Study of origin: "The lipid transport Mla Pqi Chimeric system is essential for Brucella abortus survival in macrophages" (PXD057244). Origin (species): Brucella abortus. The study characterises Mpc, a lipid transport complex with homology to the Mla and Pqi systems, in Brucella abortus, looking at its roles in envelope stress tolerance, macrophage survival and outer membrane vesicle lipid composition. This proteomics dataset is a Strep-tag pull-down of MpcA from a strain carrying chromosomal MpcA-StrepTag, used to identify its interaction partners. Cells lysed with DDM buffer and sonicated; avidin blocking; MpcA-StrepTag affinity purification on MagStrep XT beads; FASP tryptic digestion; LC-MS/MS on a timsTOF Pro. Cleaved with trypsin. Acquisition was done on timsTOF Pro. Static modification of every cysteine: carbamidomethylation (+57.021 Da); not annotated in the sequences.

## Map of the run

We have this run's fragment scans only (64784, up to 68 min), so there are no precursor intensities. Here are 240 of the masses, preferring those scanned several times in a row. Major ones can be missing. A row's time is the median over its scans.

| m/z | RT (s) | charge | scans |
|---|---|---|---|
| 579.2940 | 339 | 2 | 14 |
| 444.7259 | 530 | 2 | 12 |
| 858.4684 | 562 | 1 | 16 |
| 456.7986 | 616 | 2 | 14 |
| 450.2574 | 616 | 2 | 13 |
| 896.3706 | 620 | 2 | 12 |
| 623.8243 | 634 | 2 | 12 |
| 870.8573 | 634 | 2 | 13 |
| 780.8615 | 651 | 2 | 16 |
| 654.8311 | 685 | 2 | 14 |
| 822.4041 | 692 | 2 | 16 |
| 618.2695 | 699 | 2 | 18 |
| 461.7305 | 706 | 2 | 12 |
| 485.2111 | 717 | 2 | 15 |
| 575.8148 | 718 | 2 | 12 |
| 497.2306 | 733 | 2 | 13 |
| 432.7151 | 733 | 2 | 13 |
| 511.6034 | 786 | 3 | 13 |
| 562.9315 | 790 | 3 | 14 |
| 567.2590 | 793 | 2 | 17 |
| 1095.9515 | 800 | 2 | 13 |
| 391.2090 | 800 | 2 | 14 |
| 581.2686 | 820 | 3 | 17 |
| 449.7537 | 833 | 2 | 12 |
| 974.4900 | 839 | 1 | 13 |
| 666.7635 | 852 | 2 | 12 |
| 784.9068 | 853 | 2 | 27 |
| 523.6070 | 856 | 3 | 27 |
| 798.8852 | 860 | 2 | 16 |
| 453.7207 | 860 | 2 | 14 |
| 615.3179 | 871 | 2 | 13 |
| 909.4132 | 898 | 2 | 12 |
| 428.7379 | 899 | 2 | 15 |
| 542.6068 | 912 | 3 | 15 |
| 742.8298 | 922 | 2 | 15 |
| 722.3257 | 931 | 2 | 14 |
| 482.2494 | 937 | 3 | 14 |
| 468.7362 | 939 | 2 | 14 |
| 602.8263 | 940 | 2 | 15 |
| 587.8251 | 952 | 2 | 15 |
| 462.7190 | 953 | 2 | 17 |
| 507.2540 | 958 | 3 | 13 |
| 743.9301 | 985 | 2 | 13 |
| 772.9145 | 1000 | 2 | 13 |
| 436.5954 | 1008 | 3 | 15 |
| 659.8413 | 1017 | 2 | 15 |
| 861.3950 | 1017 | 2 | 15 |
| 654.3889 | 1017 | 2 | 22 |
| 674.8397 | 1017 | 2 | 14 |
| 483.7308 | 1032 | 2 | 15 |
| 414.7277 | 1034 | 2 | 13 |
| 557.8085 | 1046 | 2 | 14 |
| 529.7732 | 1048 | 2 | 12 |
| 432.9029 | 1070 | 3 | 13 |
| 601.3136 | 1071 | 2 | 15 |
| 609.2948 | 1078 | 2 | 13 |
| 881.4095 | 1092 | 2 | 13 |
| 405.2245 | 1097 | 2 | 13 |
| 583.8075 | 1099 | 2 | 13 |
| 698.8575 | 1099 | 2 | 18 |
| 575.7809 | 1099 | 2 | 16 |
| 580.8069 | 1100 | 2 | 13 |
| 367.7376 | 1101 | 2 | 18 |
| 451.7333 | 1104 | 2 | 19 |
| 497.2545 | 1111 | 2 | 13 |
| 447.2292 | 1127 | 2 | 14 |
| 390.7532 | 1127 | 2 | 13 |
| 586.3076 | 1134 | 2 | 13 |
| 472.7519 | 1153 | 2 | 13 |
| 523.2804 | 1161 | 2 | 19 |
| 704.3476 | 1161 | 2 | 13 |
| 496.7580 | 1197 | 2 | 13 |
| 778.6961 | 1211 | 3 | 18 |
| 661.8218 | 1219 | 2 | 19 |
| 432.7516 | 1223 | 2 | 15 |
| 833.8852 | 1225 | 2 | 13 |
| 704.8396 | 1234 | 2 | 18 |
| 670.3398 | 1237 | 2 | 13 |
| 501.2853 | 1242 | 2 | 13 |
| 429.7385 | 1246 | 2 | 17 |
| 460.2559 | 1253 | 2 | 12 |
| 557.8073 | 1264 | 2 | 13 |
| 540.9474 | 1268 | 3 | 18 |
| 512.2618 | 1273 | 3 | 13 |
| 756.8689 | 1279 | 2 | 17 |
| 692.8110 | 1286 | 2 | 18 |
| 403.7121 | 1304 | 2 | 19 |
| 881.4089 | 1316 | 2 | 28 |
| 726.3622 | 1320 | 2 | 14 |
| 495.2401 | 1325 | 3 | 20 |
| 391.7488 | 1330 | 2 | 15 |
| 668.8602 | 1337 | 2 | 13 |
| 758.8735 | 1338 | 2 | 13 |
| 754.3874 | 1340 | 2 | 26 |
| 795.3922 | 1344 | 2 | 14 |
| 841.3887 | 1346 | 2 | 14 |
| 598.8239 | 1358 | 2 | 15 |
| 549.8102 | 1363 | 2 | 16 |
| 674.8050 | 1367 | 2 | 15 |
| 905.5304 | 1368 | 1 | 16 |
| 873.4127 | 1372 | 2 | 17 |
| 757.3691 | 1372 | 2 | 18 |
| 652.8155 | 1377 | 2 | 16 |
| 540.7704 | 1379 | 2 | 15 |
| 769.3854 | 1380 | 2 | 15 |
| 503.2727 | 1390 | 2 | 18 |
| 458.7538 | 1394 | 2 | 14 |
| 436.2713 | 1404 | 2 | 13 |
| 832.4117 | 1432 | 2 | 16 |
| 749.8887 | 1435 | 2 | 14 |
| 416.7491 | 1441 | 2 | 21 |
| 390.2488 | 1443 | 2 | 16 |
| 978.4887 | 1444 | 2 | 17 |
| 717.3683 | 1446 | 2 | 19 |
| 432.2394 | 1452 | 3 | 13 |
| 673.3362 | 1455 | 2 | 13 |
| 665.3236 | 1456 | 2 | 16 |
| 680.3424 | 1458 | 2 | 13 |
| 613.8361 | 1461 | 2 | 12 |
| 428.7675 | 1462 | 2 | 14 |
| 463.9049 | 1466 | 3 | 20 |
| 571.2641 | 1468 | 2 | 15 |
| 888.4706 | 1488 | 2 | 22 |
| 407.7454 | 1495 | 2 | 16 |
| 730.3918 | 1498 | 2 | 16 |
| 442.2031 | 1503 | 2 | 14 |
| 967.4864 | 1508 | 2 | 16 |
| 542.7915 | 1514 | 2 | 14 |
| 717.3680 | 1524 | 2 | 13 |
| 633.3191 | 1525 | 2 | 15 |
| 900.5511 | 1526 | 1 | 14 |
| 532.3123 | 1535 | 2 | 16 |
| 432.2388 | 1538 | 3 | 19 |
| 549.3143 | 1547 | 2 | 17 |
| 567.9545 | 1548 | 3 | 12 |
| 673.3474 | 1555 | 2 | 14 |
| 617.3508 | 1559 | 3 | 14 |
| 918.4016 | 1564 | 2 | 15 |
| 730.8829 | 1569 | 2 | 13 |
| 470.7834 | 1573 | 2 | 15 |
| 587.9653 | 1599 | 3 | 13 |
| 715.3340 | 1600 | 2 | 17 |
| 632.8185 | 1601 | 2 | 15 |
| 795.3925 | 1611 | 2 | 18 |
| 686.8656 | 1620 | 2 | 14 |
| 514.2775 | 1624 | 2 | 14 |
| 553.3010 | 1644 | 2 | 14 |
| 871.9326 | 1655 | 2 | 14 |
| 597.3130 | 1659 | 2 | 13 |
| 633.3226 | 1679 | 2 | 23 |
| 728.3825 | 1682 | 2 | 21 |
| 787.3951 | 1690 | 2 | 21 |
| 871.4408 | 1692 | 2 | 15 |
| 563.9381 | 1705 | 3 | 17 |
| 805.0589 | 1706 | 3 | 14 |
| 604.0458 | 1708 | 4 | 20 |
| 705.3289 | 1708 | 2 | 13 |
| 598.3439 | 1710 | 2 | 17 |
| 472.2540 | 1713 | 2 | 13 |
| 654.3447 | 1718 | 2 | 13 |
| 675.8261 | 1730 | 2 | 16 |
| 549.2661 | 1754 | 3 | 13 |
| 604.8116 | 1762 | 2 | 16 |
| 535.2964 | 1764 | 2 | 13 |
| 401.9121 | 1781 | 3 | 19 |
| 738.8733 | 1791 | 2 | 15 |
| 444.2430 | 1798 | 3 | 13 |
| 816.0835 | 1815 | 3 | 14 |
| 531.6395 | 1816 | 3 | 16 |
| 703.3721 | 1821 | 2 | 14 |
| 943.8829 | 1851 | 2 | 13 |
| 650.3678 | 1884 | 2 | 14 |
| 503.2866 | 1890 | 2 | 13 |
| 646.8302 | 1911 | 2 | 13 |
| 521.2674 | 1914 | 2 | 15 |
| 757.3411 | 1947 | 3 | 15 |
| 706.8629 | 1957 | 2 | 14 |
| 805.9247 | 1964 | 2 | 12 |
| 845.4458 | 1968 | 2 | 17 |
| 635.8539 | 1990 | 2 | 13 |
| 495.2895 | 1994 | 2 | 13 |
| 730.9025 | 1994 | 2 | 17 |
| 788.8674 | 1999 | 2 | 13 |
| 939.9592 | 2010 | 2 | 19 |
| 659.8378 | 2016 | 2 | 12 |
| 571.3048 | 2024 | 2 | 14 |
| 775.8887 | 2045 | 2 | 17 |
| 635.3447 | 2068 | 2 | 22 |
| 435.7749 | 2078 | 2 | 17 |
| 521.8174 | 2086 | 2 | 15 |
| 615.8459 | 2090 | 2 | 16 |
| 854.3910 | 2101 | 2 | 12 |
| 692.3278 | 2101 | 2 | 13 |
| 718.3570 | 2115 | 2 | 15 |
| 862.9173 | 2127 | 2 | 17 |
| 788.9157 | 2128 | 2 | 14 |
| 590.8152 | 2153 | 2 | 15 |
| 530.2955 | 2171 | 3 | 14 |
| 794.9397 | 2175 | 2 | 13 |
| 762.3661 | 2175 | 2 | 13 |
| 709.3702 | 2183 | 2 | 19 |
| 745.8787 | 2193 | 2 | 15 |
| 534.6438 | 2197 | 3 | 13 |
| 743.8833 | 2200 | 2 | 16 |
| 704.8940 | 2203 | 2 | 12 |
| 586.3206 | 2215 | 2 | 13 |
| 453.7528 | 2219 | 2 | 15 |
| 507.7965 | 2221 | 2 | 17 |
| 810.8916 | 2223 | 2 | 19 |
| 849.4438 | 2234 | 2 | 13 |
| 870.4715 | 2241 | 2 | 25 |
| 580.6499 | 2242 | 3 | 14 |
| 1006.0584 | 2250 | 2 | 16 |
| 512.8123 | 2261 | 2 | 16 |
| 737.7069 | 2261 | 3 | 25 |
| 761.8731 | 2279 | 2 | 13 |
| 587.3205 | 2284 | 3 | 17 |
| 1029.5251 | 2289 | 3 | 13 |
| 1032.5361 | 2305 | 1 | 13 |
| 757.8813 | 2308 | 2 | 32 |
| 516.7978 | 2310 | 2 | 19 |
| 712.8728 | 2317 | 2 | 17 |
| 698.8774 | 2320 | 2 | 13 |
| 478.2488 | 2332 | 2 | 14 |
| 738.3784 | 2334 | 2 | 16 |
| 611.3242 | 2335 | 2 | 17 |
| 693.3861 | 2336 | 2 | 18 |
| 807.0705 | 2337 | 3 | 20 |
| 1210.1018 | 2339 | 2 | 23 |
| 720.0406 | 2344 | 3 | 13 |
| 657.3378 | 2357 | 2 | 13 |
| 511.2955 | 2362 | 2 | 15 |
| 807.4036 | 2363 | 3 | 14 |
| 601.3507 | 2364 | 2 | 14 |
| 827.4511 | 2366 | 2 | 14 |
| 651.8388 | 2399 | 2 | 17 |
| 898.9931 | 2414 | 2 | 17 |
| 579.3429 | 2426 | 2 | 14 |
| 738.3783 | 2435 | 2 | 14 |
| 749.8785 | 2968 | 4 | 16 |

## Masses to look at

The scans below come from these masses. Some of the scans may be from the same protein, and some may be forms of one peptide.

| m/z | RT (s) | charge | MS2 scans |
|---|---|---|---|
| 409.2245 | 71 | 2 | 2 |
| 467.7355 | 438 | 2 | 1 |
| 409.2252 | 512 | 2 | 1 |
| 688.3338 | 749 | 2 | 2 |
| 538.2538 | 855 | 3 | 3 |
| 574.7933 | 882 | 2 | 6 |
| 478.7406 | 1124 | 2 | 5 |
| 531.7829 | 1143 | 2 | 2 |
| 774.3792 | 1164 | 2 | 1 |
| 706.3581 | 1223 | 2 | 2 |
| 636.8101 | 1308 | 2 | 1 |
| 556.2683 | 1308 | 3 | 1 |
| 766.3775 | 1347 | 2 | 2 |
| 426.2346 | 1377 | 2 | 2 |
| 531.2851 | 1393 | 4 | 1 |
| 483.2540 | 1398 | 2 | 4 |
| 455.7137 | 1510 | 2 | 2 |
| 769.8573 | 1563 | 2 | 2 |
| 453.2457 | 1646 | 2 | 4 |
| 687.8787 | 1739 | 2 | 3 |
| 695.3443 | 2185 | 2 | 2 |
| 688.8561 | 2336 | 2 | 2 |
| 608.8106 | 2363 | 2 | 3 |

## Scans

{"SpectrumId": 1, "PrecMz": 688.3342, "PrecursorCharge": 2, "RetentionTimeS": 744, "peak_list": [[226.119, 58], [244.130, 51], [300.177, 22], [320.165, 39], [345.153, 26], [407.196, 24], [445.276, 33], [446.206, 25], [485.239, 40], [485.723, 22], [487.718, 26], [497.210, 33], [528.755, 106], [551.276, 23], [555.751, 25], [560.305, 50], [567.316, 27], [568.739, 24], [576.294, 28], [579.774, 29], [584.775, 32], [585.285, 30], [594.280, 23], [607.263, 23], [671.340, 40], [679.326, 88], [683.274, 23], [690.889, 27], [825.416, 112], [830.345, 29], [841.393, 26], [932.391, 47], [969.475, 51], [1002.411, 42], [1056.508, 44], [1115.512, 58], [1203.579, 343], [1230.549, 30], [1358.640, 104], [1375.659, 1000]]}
Sequences that fit:
* TAFSGSHQDAINK (99%)
Source protein: 2-isopropylmalate synthase (leuA, Q57BV2)
Annotation:
y4	445.276
y5 +D	560.305
y7 +HQ	825.416
y9 +GS	969.475
y9++	485.239
y10 +S	1056.508
y10++	528.755
y11 +F	1203.579
b3 +TAF	320.165
b4 +S	407.196
b10	1002.411
b11 +I	1115.512
y2-NH3	244.130
y6-NH3	671.340
b5-H2O	446.206
precursor-H2O++	679.326
precursor	1375.659

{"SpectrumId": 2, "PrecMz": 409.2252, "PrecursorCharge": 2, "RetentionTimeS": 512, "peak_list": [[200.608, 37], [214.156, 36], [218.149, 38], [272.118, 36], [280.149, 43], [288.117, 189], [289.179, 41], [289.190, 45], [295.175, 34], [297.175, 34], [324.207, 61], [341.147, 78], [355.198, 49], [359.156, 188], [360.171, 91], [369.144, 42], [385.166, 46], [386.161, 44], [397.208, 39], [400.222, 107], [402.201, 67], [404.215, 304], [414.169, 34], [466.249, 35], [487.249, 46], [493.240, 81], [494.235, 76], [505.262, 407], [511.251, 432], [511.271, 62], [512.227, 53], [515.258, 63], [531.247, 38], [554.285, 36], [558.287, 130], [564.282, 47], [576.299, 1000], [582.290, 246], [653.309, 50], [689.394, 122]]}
Sequences that fit:
* QIATDAAK (99%)
Source protein: 2-isopropylmalate synthase (leuA, Q57BV2)
Annotation:
y2 +AK	218.149
y3 +A	289.190
y4 +D	404.215
y5 +T	505.262
y6 +A	576.299
y7 +I	689.394
y5-H2O	487.249
y6-H2O	558.287
b3-H2O	295.175
b4-NH3	397.208
b5-H2O	511.251
b5-NH3	512.227
b6-H2O	582.290
a2	214.156
precursor-H2O++	400.222
int(ATD)	288.117
int(ATDA)	359.156

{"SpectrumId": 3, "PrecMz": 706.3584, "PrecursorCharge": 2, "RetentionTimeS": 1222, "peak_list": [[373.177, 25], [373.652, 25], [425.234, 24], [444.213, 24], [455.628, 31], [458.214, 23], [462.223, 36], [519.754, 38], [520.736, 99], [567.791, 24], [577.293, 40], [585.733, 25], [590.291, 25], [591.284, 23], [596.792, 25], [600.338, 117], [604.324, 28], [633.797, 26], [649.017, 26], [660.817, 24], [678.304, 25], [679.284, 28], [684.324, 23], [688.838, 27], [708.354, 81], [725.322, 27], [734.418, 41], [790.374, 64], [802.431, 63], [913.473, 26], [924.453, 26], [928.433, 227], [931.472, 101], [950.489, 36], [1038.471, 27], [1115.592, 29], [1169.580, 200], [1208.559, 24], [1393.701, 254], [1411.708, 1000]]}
Sequences that fit:
* EIIQHITDEEGK (90%)
Source protein: 2-isopropylmalate synthase (leuA, Q57BV2)
Annotation:
y4	462.223
y6 +TD	678.304
y8 +HI	928.433
y10 +IQ	1169.580
b6	734.418
b8 +TD	950.489
b10 +EE	1208.559
y4-H2O	444.213
y9-H2O	1038.471
y9-H2O++	519.754
precursor	1411.708

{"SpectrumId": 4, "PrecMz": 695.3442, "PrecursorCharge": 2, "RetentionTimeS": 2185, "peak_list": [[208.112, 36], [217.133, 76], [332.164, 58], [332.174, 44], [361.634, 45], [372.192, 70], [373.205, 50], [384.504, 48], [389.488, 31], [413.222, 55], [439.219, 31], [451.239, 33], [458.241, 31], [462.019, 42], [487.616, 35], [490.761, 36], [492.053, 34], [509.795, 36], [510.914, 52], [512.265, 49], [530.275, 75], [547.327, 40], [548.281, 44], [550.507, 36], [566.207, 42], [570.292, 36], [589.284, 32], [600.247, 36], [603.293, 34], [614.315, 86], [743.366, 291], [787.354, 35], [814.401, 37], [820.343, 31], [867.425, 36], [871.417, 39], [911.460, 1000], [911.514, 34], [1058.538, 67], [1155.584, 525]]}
Sequences that fit:
* YAPFPAPQLDDR (90%)
Source protein: 2-isopropylmalate synthase (leuA, Q57BV2)
Annotation:
y6	743.366
y6++	372.192
y7 +A	814.401
y8 +P	911.460
y9 +F	1058.538
y10 +P	1155.584
b3 +YAP	332.164
int(APFP)	413.222

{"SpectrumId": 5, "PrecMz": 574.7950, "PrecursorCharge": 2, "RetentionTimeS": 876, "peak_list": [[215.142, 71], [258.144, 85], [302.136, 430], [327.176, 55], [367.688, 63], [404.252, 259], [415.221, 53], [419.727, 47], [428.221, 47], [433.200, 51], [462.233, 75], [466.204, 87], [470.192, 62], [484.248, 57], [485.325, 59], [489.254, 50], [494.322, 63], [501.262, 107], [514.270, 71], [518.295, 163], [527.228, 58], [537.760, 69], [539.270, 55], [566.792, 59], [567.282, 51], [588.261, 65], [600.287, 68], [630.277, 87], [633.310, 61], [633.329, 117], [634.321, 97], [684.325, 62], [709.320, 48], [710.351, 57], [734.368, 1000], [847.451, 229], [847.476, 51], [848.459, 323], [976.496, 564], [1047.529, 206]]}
Sequences that fit:
* TAEITDNGVTK (99%)
Source protein: 2-isopropylmalate synthase (leuA, Q57BV2)
Annotation:
y4	404.252
y5 +N	518.295
y6 +D	633.329
y7 +T	734.368
y7++	367.688
y8 +I	847.451
y9 +E	976.496
y10 +A	1047.529
b3 +TAE	302.136
b4 +I	415.221
y5-NH3	501.262
int(GVT)	258.144

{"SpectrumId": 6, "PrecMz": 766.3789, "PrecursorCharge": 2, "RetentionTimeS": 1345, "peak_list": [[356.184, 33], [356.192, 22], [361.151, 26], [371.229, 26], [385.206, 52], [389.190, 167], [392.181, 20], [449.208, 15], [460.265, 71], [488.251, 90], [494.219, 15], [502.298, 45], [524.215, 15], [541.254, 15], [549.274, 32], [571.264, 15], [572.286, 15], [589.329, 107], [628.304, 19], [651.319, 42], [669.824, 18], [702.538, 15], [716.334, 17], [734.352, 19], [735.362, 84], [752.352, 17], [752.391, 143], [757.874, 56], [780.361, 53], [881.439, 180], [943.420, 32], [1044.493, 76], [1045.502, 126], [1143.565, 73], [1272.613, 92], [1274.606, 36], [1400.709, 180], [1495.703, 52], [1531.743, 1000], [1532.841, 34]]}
Sequences that fit:
* MKEVYEYSNQLK (99%)
Source protein: 2-isopropylmalate synthase (leuA, Q57BV2)
Annotation:
y4	502.298
y5 +S	589.329
y6 +Y	752.391
y7 +E	881.439
y8 +Y	1044.493
y9 +V	1143.565
y9++	572.286
y10 +E	1272.613
y11 +K	1400.709
b3 +MKE	389.190
b4 +V	488.251
b5 +Y	651.319
b6 +E	780.361
b7 +Y	943.420
y3-NH3	371.229
y6-NH3	735.362
y10-NH3++	628.304
precursor-NH3++	757.874
precursor	1531.743
int(NQL)	356.192
int(EVY)	392.181

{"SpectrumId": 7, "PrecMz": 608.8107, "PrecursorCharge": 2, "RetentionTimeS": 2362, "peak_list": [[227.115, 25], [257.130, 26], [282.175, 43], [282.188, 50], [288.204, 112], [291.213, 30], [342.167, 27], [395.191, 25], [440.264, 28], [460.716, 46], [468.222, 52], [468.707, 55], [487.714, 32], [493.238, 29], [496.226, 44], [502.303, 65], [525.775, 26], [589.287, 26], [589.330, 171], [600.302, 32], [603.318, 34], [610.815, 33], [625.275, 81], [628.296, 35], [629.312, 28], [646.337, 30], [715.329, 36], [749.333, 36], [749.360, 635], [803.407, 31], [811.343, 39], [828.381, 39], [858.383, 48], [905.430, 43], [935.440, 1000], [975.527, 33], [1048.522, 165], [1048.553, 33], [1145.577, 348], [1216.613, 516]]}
Sequences that fit:
* APIWCSVDLR (99%)
Source protein: 2-isopropylmalate synthase (leuA, Q57BV2)
Annotation:
y2 +LR	288.204
y4 +VD	502.303
y5 +S	589.330
y6 +C	749.360
y7 +W	935.440
y7++	468.222
y8 +I	1048.522
y9 +P	1145.577
b5	628.296
b6 +S	715.329
precursor-NH3++	600.302
precursor	1216.613

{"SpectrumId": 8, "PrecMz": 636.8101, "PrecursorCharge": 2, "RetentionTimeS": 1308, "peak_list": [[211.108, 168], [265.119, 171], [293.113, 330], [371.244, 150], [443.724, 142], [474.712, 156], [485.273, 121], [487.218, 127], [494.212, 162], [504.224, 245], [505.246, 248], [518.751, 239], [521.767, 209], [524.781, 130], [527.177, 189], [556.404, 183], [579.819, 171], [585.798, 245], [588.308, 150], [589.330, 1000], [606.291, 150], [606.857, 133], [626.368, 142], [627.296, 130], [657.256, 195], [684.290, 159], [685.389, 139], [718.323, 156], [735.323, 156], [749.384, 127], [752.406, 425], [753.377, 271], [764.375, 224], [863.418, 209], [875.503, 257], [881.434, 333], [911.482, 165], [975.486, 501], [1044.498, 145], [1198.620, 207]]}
Against scan 6, this peptide measures about 259.14 Da lighter. Shared peaks include scan 6's y5, y7 and y8. Shifted by that mass: scan 6's b7 to 684.290 (b5 here).
Sequences that fit:
* EVYEYSNQLK (90%)
Source protein: 2-isopropylmalate synthase (leuA, Q57BV2)
Annotation:
y5	589.330
y7 +EY	881.434
y8 +Y	1044.498
b5	684.290
y4-NH3	485.273
y7-H2O	863.418
b2-H2O	211.108

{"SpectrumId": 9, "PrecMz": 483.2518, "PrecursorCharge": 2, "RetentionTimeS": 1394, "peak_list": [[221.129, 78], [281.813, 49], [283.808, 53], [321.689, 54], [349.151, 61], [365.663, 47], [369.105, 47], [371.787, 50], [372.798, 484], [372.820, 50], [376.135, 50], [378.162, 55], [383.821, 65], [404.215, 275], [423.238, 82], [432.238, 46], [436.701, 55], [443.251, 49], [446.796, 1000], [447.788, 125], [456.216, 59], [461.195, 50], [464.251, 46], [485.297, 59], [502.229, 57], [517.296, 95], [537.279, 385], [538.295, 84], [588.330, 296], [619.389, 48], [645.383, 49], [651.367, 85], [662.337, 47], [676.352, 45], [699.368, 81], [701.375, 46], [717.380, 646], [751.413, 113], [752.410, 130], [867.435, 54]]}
Sequences that fit:
* TFEALEGAK (99%)
Source protein: 2-isopropylmalate synthase (leuA, Q57BV2)
Annotation:
y4	404.215
y5 +L	517.296
y6 +A	588.330
y7 +E	717.380
b3 +TFE	378.162
y7-H2O	699.368
a2	221.129

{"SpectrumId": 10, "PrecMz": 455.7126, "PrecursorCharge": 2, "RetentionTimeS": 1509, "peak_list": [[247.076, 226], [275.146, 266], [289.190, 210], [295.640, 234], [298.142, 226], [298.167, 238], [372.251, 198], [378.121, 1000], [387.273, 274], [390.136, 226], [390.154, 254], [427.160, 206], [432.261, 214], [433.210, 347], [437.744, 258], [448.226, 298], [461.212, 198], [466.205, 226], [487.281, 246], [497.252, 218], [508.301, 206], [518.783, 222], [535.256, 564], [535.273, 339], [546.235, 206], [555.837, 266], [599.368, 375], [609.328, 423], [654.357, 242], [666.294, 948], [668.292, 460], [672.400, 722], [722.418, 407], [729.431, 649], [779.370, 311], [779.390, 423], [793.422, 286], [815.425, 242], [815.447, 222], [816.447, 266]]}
Sequences that fit:
* MIMDMAAK (98%)
Source protein: 2-isopropylmalate synthase (leuA, Q57BV2)
Annotation:
y3 +AAK	289.190
y5 +DM	535.256
y6 +M	666.294
y7 +I	779.370

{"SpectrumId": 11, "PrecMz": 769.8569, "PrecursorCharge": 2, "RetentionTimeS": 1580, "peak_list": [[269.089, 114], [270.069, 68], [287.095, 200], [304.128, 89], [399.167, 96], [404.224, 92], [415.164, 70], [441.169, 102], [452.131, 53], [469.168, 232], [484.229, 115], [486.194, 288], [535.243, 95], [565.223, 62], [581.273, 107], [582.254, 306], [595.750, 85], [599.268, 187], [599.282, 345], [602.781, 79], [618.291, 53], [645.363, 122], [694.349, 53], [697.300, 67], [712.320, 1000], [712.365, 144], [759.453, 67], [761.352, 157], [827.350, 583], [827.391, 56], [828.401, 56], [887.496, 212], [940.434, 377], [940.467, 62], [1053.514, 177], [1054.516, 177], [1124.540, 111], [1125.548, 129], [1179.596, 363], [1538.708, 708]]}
Sequences that fit:
* DGNQALIDPMGHDR (99%)
Source protein: 2-isopropylmalate synthase (leuA, Q57BV2)
Annotation:
y4	484.229
y6 +PM	712.320
y7 +D	827.350
y8 +I	940.434
y9 +L	1053.514
y10 +A	1124.540
b3 +DGN	287.095
b4 +Q	415.164
b5 +A	486.194
b6 +L	599.282
b7 +I	712.365
b8 +D	827.391
y11-NH3++	618.291
b3-H2O	269.089
b3-NH3	270.069
b5-NH3	469.168
b6-H2O	581.273
b6-NH3	582.254
b7-H2O	694.349
precursor-NH3++	761.352
precursor	1538.708
b8 13C	828.401
y9 13C	1054.516
y10 13C	1125.548

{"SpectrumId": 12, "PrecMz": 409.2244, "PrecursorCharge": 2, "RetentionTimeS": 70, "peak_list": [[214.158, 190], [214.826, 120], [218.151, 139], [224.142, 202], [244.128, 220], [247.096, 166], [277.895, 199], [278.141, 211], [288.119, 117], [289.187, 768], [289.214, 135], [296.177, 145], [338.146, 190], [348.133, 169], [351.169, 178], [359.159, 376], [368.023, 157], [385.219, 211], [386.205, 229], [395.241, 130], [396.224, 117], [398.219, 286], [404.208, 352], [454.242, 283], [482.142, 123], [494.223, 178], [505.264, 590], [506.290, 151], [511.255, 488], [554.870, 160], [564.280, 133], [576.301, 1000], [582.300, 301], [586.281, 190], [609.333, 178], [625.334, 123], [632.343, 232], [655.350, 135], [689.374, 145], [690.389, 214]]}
The same precursor as scan 2, but 7 min earlier. Shared peaks include scan 2's y2, y3, y4, y5 and y6.
Sequences that fit:
* QIATDAAK (99%)
Source protein: 2-isopropylmalate synthase (leuA, Q57BV2)
Annotation:
y2 +AK	218.151
y3 +A	289.187
y4 +D	404.208
y5 +T	505.264
y6 +A	576.301
y7 +I	689.374
y4-H2O	386.205
y5-H2O++	244.128
b2-H2O	224.142
b4-H2O	396.224
b5-H2O	511.255
a2	214.158
int(ATD)	288.119
int(ATDA)	359.159

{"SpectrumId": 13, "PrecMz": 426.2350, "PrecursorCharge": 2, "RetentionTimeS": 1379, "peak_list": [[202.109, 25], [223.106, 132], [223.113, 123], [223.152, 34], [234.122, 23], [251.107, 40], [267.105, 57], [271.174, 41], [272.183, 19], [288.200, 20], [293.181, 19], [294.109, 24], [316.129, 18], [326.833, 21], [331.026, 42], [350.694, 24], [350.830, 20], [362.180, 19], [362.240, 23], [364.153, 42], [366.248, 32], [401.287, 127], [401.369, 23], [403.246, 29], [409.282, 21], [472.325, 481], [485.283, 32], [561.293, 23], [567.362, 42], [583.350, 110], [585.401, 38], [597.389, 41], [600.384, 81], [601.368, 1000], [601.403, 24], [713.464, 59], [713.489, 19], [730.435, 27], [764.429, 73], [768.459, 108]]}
Sequences that fit:
* SYEAIIR (99%)
Source protein: 2-isopropylmalate synthase (leuA, Q57BV2)
Annotation:
y2 +IR	288.200
y3 +I	401.287
y4 +A	472.325
y5 +E	601.368
y6 +Y	764.429
b2 +SY	251.107
y2-NH3	271.174
y5-H2O	583.350
a2	223.106
int(YEA)	364.153

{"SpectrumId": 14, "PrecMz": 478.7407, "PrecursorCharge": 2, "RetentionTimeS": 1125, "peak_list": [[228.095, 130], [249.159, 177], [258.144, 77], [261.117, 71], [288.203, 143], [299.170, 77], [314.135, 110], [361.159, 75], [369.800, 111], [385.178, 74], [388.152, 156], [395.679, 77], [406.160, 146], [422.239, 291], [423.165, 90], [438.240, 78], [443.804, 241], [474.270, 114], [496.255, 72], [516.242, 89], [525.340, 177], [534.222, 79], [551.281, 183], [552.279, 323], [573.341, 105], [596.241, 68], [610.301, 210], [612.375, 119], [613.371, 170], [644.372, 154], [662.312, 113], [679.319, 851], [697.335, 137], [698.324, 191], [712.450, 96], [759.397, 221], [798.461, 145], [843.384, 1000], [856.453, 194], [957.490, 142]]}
Sequences that fit:
* IYEEFQK (90%)
Source protein: 2-isopropylmalate synthase (leuA, Q57BV2)
Annotation:
y3 +FQK	422.239
y4 +E	551.281
y6 +YE	843.384
y2-NH3	258.144
y5-H2O	662.312
a2	249.159
int(EEF-H2O)	388.152
int(EEF)	406.160
int(EEFQ)	534.222

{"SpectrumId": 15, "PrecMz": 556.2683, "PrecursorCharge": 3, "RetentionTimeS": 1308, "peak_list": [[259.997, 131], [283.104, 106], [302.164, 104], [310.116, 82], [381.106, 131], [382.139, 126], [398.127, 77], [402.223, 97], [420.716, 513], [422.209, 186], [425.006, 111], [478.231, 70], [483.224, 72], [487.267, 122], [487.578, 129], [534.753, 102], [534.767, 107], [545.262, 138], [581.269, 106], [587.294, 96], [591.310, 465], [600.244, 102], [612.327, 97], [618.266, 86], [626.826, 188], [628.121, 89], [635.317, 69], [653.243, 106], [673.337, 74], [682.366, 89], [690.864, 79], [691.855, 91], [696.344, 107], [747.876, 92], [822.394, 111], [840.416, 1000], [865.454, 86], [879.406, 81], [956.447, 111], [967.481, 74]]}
Sequences that fit:
* DGNQALIDPMGHDRK (99%)
Source protein: 2-isopropylmalate synthase (leuA, Q57BV2)
Annotation:
y5	612.327
y7 +PM	840.416
y7++	420.716
y8++ +D	478.231
y9++ +I	534.767
y10++ +L	591.310
y11++ +A	626.826
y12++ +Q	690.864
y13++ +N	747.876
y7-H2O	822.394
b4-NH3	398.127
b6-H2O	581.269
int(GHD)	310.116

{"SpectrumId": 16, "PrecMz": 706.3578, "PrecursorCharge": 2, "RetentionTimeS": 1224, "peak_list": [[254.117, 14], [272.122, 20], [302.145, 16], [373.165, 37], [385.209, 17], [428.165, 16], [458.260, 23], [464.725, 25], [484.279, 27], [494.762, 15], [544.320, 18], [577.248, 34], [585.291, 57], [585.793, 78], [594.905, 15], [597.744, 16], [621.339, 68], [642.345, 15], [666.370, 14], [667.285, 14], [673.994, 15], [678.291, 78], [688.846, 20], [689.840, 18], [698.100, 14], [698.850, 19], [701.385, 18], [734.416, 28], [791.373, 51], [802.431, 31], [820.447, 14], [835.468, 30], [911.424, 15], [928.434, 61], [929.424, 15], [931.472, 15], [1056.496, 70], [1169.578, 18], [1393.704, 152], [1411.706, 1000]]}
Same precursor as scan 3 and at about the same time. Recurring here: that scan's b6, y6, y8 and y10.
Sequences that fit:
* EIIQHITDEEGK (99%)
Source protein: 2-isopropylmalate synthase (leuA, Q57BV2)
Annotation:
y5	577.248
y6 +T	678.291
y7 +I	791.373
y8 +H	928.434
y8++	464.725
y9 +Q	1056.496
y10 +I	1169.578
y10++	585.291
b4	484.279
b5 +H	621.339
b6 +I	734.416
b7 +T	835.468
y8-NH3	911.424
precursor	1411.706
y10++ 13C	585.793

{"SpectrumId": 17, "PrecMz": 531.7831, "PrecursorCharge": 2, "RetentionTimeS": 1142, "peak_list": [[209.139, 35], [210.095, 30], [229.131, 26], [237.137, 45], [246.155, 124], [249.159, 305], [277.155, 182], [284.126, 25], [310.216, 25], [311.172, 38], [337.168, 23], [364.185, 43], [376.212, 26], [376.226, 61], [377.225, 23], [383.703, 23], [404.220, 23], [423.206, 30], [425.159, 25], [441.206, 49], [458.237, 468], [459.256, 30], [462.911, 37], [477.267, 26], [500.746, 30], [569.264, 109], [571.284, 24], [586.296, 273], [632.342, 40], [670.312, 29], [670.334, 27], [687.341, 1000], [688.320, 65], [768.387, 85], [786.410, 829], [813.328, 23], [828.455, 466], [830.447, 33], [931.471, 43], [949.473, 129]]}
Sequences that fit:
* LYVTQPDAR (99%)
Source protein: 2-isopropylmalate synthase (leuA, Q57BV2)
Annotation:
y2 +AR	246.155
y4 +PD	458.237
y5 +Q	586.296
y6 +T	687.341
y7 +V	786.410
y8 +Y	949.473
b2 +LY	277.155
b3 +V	376.226
b4 +T	477.267
y2-NH3	229.131
y4-NH3	441.206
y5-NH3	569.264
y6-NH3	670.312
y7-H2O	768.387
y8-H2O	931.471
b4-H2O	459.256
a2	249.159
int(PDA)	284.126
int(YVT)	364.185

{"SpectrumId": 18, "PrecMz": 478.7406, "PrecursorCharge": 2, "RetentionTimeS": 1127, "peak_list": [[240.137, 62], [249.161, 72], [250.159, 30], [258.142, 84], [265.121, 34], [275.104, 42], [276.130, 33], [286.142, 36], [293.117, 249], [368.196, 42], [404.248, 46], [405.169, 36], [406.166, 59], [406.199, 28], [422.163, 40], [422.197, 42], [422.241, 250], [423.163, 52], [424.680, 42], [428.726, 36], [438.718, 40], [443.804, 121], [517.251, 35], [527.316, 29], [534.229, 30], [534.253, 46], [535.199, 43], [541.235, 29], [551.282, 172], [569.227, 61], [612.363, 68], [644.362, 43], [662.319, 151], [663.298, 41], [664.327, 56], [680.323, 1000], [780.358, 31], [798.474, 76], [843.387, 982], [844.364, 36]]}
The same precursor as scan 14 and at about the same time. Shared peaks include that scan's y3, y4 and y6.
Sequences that fit:
* IYEEFQK (99%)
Source protein: 2-isopropylmalate synthase (leuA, Q57BV2)
Annotation:
y3 +FQK	422.241
y4 +E	551.282
y5 +E	680.323
y6 +Y	843.387
y6++	422.197
b3 +IYE	406.199
y2-NH3	258.142
y4-NH3	534.253
y5-H2O	662.319
y5-NH3	663.298
a2	249.161
int(YEEF)	569.227

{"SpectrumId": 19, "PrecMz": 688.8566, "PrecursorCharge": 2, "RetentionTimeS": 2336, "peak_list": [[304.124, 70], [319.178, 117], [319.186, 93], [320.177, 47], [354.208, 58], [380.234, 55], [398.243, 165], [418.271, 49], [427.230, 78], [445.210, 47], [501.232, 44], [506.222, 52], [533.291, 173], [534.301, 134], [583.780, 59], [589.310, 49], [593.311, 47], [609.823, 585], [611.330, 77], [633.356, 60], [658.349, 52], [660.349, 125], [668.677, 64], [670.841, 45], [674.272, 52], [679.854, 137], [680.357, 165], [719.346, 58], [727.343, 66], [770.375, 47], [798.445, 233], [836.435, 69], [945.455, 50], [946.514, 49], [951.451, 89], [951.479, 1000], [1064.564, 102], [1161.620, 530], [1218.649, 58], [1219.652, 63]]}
Sequences that fit:
* GTGPIDGFVDALSK (99%)
Source protein: 2-isopropylmalate synthase (leuA, Q57BV2)
Annotation:
y4	418.271
y5 +D	533.291
y9	951.479
y10 +I	1064.564
y11 +P	1161.620
y12 +G	1218.649
y12++	609.823
y13++ +T	660.349
b8-H2O	727.343
precursor-H2O++	679.854
precursor-H2O++ 13C	680.357
y12 13C	1219.652

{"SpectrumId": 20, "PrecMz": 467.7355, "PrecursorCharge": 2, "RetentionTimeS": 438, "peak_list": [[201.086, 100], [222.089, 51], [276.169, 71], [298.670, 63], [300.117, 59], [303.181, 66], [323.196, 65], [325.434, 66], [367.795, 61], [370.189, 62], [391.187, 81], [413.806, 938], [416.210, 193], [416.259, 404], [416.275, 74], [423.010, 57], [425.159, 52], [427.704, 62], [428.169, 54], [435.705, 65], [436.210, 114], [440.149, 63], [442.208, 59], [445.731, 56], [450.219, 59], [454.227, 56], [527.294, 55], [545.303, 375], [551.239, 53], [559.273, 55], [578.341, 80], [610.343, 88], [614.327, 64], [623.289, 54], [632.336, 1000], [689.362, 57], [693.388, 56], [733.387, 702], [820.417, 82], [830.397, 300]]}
Sequences that fit:
* NSTSELQR (99%)
Source protein: 2-isopropylmalate synthase (leuA, Q57BV2)
Annotation:
y2 +QR	303.181
y3 +L	416.259
y4 +E	545.303
y5 +S	632.336
y6 +T	733.387
y7 +S	820.417
y4-H2O	527.294
y5-H2O	614.327

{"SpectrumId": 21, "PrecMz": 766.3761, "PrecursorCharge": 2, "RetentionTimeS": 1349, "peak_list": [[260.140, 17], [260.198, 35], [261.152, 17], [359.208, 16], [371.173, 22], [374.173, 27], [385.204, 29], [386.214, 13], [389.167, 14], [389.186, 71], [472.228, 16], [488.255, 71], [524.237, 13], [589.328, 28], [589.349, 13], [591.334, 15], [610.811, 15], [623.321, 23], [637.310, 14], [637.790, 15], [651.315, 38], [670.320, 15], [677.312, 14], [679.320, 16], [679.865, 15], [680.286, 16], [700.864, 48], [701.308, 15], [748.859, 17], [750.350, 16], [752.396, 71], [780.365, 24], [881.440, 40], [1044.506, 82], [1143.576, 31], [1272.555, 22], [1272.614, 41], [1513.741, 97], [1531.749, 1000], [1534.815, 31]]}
Same precursor as scan 6 and at about the same time. Shared peaks include scan 6's b5, b6, y5, y6, y7, y8, y9 and y10.
Sequences that fit:
* MKEVYEYSNQLK (99%)
Source protein: 2-isopropylmalate synthase (leuA, Q57BV2)
Annotation:
y2 +LK	260.198
y5 +SNQ	589.328
y6 +Y	752.396
y7 +E	881.440
y8 +Y	1044.506
y9 +V	1143.576
y10 +E	1272.614
y11++ +K	700.864
b2 +MK	260.140
b3 +E	389.186
b4 +V	488.255
b5 +Y	651.315
b6 +E	780.365
b10	1272.555
b3-H2O	371.173
a5	623.321
precursor	1531.749

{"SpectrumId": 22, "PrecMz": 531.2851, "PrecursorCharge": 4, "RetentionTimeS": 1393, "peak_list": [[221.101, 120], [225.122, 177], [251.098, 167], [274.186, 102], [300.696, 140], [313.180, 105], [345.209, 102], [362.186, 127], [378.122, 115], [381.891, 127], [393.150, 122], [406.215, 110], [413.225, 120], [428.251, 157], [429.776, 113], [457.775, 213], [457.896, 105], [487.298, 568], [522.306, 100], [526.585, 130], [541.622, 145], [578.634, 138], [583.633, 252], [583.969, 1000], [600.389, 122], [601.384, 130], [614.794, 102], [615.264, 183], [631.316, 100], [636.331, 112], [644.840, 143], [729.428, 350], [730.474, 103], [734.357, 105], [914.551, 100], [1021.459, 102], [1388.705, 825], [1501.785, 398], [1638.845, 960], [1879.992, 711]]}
Compared with scan 3, the neutral mass is about 710.41 Da heavier. Shifted by that mass: that scan's y6 to 1388.705 (y12 here), y8 to 1638.845 (y14 here), y10 to 1879.992 (y16 here).
Sequences that fit:
* EIIQHITDEEGKELPSKR (99%)
Source protein: 2-isopropylmalate synthase (leuA, Q57BV2)
Annotation:
y4	487.298
y5 +L	600.389
y5++	300.696
y6 +E	729.428
y8 +GK	914.551
y8++	457.775
y9++ +E	522.306
y12 +TDE	1388.705
y13 +I	1501.785
y14 +H	1638.845
y16 +IQ	1879.992
b2-H2O	225.122
int(GKEL)	428.251

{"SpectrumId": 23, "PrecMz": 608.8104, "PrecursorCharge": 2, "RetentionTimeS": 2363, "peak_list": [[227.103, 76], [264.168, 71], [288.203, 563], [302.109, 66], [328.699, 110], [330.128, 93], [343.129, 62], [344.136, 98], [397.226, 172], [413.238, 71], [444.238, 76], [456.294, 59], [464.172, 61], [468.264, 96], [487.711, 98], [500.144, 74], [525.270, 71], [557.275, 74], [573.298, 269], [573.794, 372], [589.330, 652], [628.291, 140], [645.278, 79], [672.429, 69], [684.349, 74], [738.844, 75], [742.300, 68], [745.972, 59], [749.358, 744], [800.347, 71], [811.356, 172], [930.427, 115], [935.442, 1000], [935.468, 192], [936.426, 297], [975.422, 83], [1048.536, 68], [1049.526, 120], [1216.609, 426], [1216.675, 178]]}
Same precursor as scan 7 and at about the same time. Recurring here: that scan's b5, y2, y5, y6, y7 and y8.
Sequences that fit:
* APIWCSVDLR (99%)
Source protein: 2-isopropylmalate synthase (leuA, Q57BV2)
Annotation:
y2 +LR	288.203
y5 +SVD	589.330
y6 +C	749.358
y7 +W	935.442
y8 +I	1048.536
y9++ +P	573.298
b4	468.264
b5 +C	628.291
b3-H2O	264.168
precursor	1216.609
int(PIW)	397.226
y9++ 13C	573.794

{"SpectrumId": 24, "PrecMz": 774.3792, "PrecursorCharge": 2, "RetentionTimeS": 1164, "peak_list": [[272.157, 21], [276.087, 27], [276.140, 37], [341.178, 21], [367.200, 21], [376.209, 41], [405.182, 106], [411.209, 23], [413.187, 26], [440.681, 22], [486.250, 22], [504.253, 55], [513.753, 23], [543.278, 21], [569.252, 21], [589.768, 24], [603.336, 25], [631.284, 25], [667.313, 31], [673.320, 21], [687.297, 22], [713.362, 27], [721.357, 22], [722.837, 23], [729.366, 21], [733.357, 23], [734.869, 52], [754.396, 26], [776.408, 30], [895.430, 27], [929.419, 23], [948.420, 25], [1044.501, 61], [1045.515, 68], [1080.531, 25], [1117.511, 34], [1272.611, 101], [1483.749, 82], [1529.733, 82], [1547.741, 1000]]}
Relative to scan 6, the neutral mass is about 16.00 Da heavier. Recurring here: that scan's y8 and y10. Shifted by that mass: that scan's b3 to 405.182, b4 to 504.253, b5 to 667.313.
Sequences that fit:
* M[+15.9949]KEVYEYSNQLK (90%)
Source protein: 2-isopropylmalate synthase (leuA, Q57BV2)
Annotation:
y8	1044.501
y10 +EV	1272.611
b2 +M[+15.9949]K	276.140
b3 +E	405.182
b4 +V	504.253
b5 +Y	667.313
y8-H2O++	513.753
precursor	1547.741

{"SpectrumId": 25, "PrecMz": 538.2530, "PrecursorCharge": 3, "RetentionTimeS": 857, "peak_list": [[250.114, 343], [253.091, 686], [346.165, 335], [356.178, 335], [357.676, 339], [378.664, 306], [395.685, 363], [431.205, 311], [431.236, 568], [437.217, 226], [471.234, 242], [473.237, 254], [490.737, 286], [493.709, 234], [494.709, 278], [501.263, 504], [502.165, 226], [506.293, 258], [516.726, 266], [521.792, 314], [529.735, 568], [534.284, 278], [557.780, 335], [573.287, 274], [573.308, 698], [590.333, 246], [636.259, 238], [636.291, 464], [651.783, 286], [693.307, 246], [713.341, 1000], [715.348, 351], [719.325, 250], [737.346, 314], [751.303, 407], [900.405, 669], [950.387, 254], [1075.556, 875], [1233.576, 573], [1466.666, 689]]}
Sequences that fit:
* FVDHHTYPDPEQK (90%)
Source protein: 2-isopropylmalate synthase (leuA, Q57BV2)
Annotation:
y4	501.263
y6 +PD	713.341
b4++	250.114
b5 +H	636.291
b6 +T	737.346
b7 +Y	900.405
y10-H2O	1233.576
b6-H2O	719.325

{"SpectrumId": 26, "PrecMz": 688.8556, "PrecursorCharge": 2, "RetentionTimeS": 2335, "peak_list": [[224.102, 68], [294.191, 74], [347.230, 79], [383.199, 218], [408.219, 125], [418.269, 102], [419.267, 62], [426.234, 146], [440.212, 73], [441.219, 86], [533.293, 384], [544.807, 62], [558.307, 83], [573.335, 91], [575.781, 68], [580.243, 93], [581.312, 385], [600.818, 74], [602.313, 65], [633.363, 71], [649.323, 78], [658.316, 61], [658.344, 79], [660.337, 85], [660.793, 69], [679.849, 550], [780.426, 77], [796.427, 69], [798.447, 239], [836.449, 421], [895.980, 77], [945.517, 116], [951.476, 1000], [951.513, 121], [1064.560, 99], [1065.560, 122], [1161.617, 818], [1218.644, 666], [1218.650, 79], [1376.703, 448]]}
The same precursor as scan 19 and at about the same time. Shared peaks include scan 19's y4, y5, y9, y10, y11, y12 and y13++.
Sequences that fit:
* GTGPIDGFVDALSK (99%)
Source protein: 2-isopropylmalate synthase (leuA, Q57BV2)
Annotation:
y3 +LSK	347.230
y4 +A	418.269
y5 +D	533.293
y8 +GFV	836.449
y9 +D	951.476
y10 +I	1064.560
y11 +P	1161.617
y11++	581.312
y12 +G	1218.644
y13++ +T	660.337
b5	426.234
y12-H2O++	600.818
b5-H2O	408.219
precursor-H2O++	679.849
precursor	1376.703
y10 13C	1065.560
Likely co-fragmented peptide: M[+15.9949]GVEFPQAVIDR (2+), giving y5 573.335, b5 580.243, y7 798.447, y8 945.517

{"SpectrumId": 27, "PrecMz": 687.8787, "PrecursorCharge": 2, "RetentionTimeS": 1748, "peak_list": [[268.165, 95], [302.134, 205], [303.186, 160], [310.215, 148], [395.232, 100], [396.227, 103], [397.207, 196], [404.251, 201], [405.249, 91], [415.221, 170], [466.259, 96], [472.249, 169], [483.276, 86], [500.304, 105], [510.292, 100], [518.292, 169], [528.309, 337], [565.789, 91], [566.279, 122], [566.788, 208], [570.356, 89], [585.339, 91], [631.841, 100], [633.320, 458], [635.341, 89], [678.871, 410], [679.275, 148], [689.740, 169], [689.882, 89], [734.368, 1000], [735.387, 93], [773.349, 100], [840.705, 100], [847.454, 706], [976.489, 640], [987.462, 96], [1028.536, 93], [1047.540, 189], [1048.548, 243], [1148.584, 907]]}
Compared with scan 5, this peptide measures about 226.17 Da heavier. The peaks in common include that scan's y4, y5, y6, y7, y8, y9 and y10. Moved by the same mass: scan 5's b3 to 528.309 (b5 here).
Sequences that fit:
* ILTAEITDNGVTK (99%)
Source protein: 2-isopropylmalate synthase (leuA, Q57BV2)
Annotation:
y4	404.251
y5 +N	518.292
y6 +D	633.320
y7 +T	734.368
y8 +I	847.454
y9 +E	976.489
y10 +A	1047.540
y11 +T	1148.584
b5	528.309
b10	1028.536
y8-H2O++	415.221
y11-H2O++	565.789
y11-NH3++	566.279
b3-H2O	310.215
b5-H2O	510.292
precursor-H2O++	678.871
int(TAE)	302.134
y10 13C	1048.548

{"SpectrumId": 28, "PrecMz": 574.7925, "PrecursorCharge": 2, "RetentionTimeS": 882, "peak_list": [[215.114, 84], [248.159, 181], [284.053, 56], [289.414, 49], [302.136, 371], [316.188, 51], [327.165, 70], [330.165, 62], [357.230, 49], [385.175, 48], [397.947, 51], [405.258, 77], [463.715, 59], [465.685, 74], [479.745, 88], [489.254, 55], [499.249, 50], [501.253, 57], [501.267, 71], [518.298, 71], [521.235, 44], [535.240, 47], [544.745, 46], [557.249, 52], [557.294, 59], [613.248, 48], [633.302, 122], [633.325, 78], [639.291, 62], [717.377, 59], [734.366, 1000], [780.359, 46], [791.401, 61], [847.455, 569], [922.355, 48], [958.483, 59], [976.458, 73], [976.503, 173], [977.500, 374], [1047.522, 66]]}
Same precursor as scan 5 and at about the same time. Recurring here: scan 5's b3, y5, y6, y7, y8, y9 and y10.
Sequences that fit:
* TAEITDNGVTK (99%)
Source protein: 2-isopropylmalate synthase (leuA, Q57BV2)
Annotation:
y2 +TK	248.159
y5 +NGV	518.298
y6 +D	633.325
y7 +T	734.366
y8 +I	847.455
y9 +E	976.503
y10 +A	1047.522
b3 +TAE	302.136
y5-NH3	501.267
y9-H2O	958.483
y9-H2O++	479.745
int(ITD)	330.165

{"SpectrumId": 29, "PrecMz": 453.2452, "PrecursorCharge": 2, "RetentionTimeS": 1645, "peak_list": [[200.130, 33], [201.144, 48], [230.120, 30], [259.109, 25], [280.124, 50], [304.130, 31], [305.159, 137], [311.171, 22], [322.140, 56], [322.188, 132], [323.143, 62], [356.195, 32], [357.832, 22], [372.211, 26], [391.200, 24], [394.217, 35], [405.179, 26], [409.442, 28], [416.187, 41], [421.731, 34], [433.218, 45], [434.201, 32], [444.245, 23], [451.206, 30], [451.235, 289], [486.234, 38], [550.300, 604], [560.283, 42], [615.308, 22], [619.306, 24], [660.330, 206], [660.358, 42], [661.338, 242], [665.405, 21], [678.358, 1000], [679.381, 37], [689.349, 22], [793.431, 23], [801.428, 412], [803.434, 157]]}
Sequences that fit:
* NLQVEFR (98%)
Source protein: 2-isopropylmalate synthase (leuA, Q57BV2)
Annotation:
y2 +FR	322.188
y3 +E	451.235
y4 +V	550.300
y5 +Q	678.358
b3 +NLQ	356.195
y2-NH3	305.159
y3-H2O	433.218
y3-NH3	434.201
y5-NH3	661.338
precursor-H2O++	444.245

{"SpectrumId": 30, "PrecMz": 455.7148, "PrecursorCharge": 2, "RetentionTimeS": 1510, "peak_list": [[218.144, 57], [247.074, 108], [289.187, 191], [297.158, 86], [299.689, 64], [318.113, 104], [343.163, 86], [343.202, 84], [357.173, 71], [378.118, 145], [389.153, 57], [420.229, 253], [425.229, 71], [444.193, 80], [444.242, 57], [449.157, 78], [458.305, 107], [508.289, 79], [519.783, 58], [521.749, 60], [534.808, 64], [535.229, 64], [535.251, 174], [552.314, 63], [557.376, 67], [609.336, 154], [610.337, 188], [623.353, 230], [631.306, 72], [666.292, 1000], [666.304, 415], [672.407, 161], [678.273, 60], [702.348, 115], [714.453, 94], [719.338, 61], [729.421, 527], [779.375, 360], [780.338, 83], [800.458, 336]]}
The same precursor as scan 10 and at about the same time. Recurring here: scan 10's y3, y5, y6 and y7.
Sequences that fit:
* MIMDMAAK (99%)
Source protein: 2-isopropylmalate synthase (leuA, Q57BV2)
Annotation:
y3 +AAK	289.187
y4 +M	420.229
y5 +D	535.251
y6 +M	666.292
y7 +I	779.375

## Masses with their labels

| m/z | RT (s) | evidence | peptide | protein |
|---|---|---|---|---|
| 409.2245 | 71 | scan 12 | QIATDAAK | leuA |
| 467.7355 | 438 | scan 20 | NSTSELQR | leuA |
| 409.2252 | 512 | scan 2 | QIATDAAK | leuA |
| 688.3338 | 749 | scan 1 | TAFSGSHQDAINK | leuA |
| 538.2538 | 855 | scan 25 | FVDHHTYPDPEQK | leuA |
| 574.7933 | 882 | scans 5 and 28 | TAEITDNGVTK | leuA |
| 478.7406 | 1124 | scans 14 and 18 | IYEEFQK | leuA |
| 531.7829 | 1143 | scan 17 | LYVTQPDAR | leuA |
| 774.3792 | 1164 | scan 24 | M[+15.9949]KEVYEYSNQLK | leuA |
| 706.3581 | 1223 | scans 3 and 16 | EIIQHITDEEGK | leuA |
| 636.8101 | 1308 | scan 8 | EVYEYSNQLK | leuA |
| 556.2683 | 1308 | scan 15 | DGNQALIDPMGHDRK | leuA |
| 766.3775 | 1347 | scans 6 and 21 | MKEVYEYSNQLK | leuA |
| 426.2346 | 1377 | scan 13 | SYEAIIR | leuA |
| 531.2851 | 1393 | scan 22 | EIIQHITDEEGKELPSKR | leuA |
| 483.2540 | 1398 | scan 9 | TFEALEGAK | leuA |
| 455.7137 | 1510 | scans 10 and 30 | MIMDMAAK | leuA |
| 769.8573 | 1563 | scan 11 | DGNQALIDPMGHDR | leuA |
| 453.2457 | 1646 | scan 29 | NLQVEFR | leuA |
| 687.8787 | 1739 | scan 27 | ILTAEITDNGVTK | leuA |
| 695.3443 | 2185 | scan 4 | YAPFPAPQLDDR | leuA |
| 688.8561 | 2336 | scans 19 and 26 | GTGPIDGFVDALSK | leuA |
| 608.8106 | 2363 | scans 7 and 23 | APIWCSVDLR | leuA |

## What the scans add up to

- Scans 1, 2, 3, 4, 5, 6, 7, 8, 9, 10, 11, 12, 13, 14, 15, 16, 17, 18, 19, 20, 21, 22, 23, 24, 25, 26, 27, 28, 29 and 30: 21 peptides of 2-isopropylmalate synthase (leuA, Q57BV2). These scans cover residues 28-39, 49-73, 132-140, 148-155, 168-183, 325-336, 350-362, 390-396, 421-461, 464-476, 480-492 and 498-511 of its 575 residues.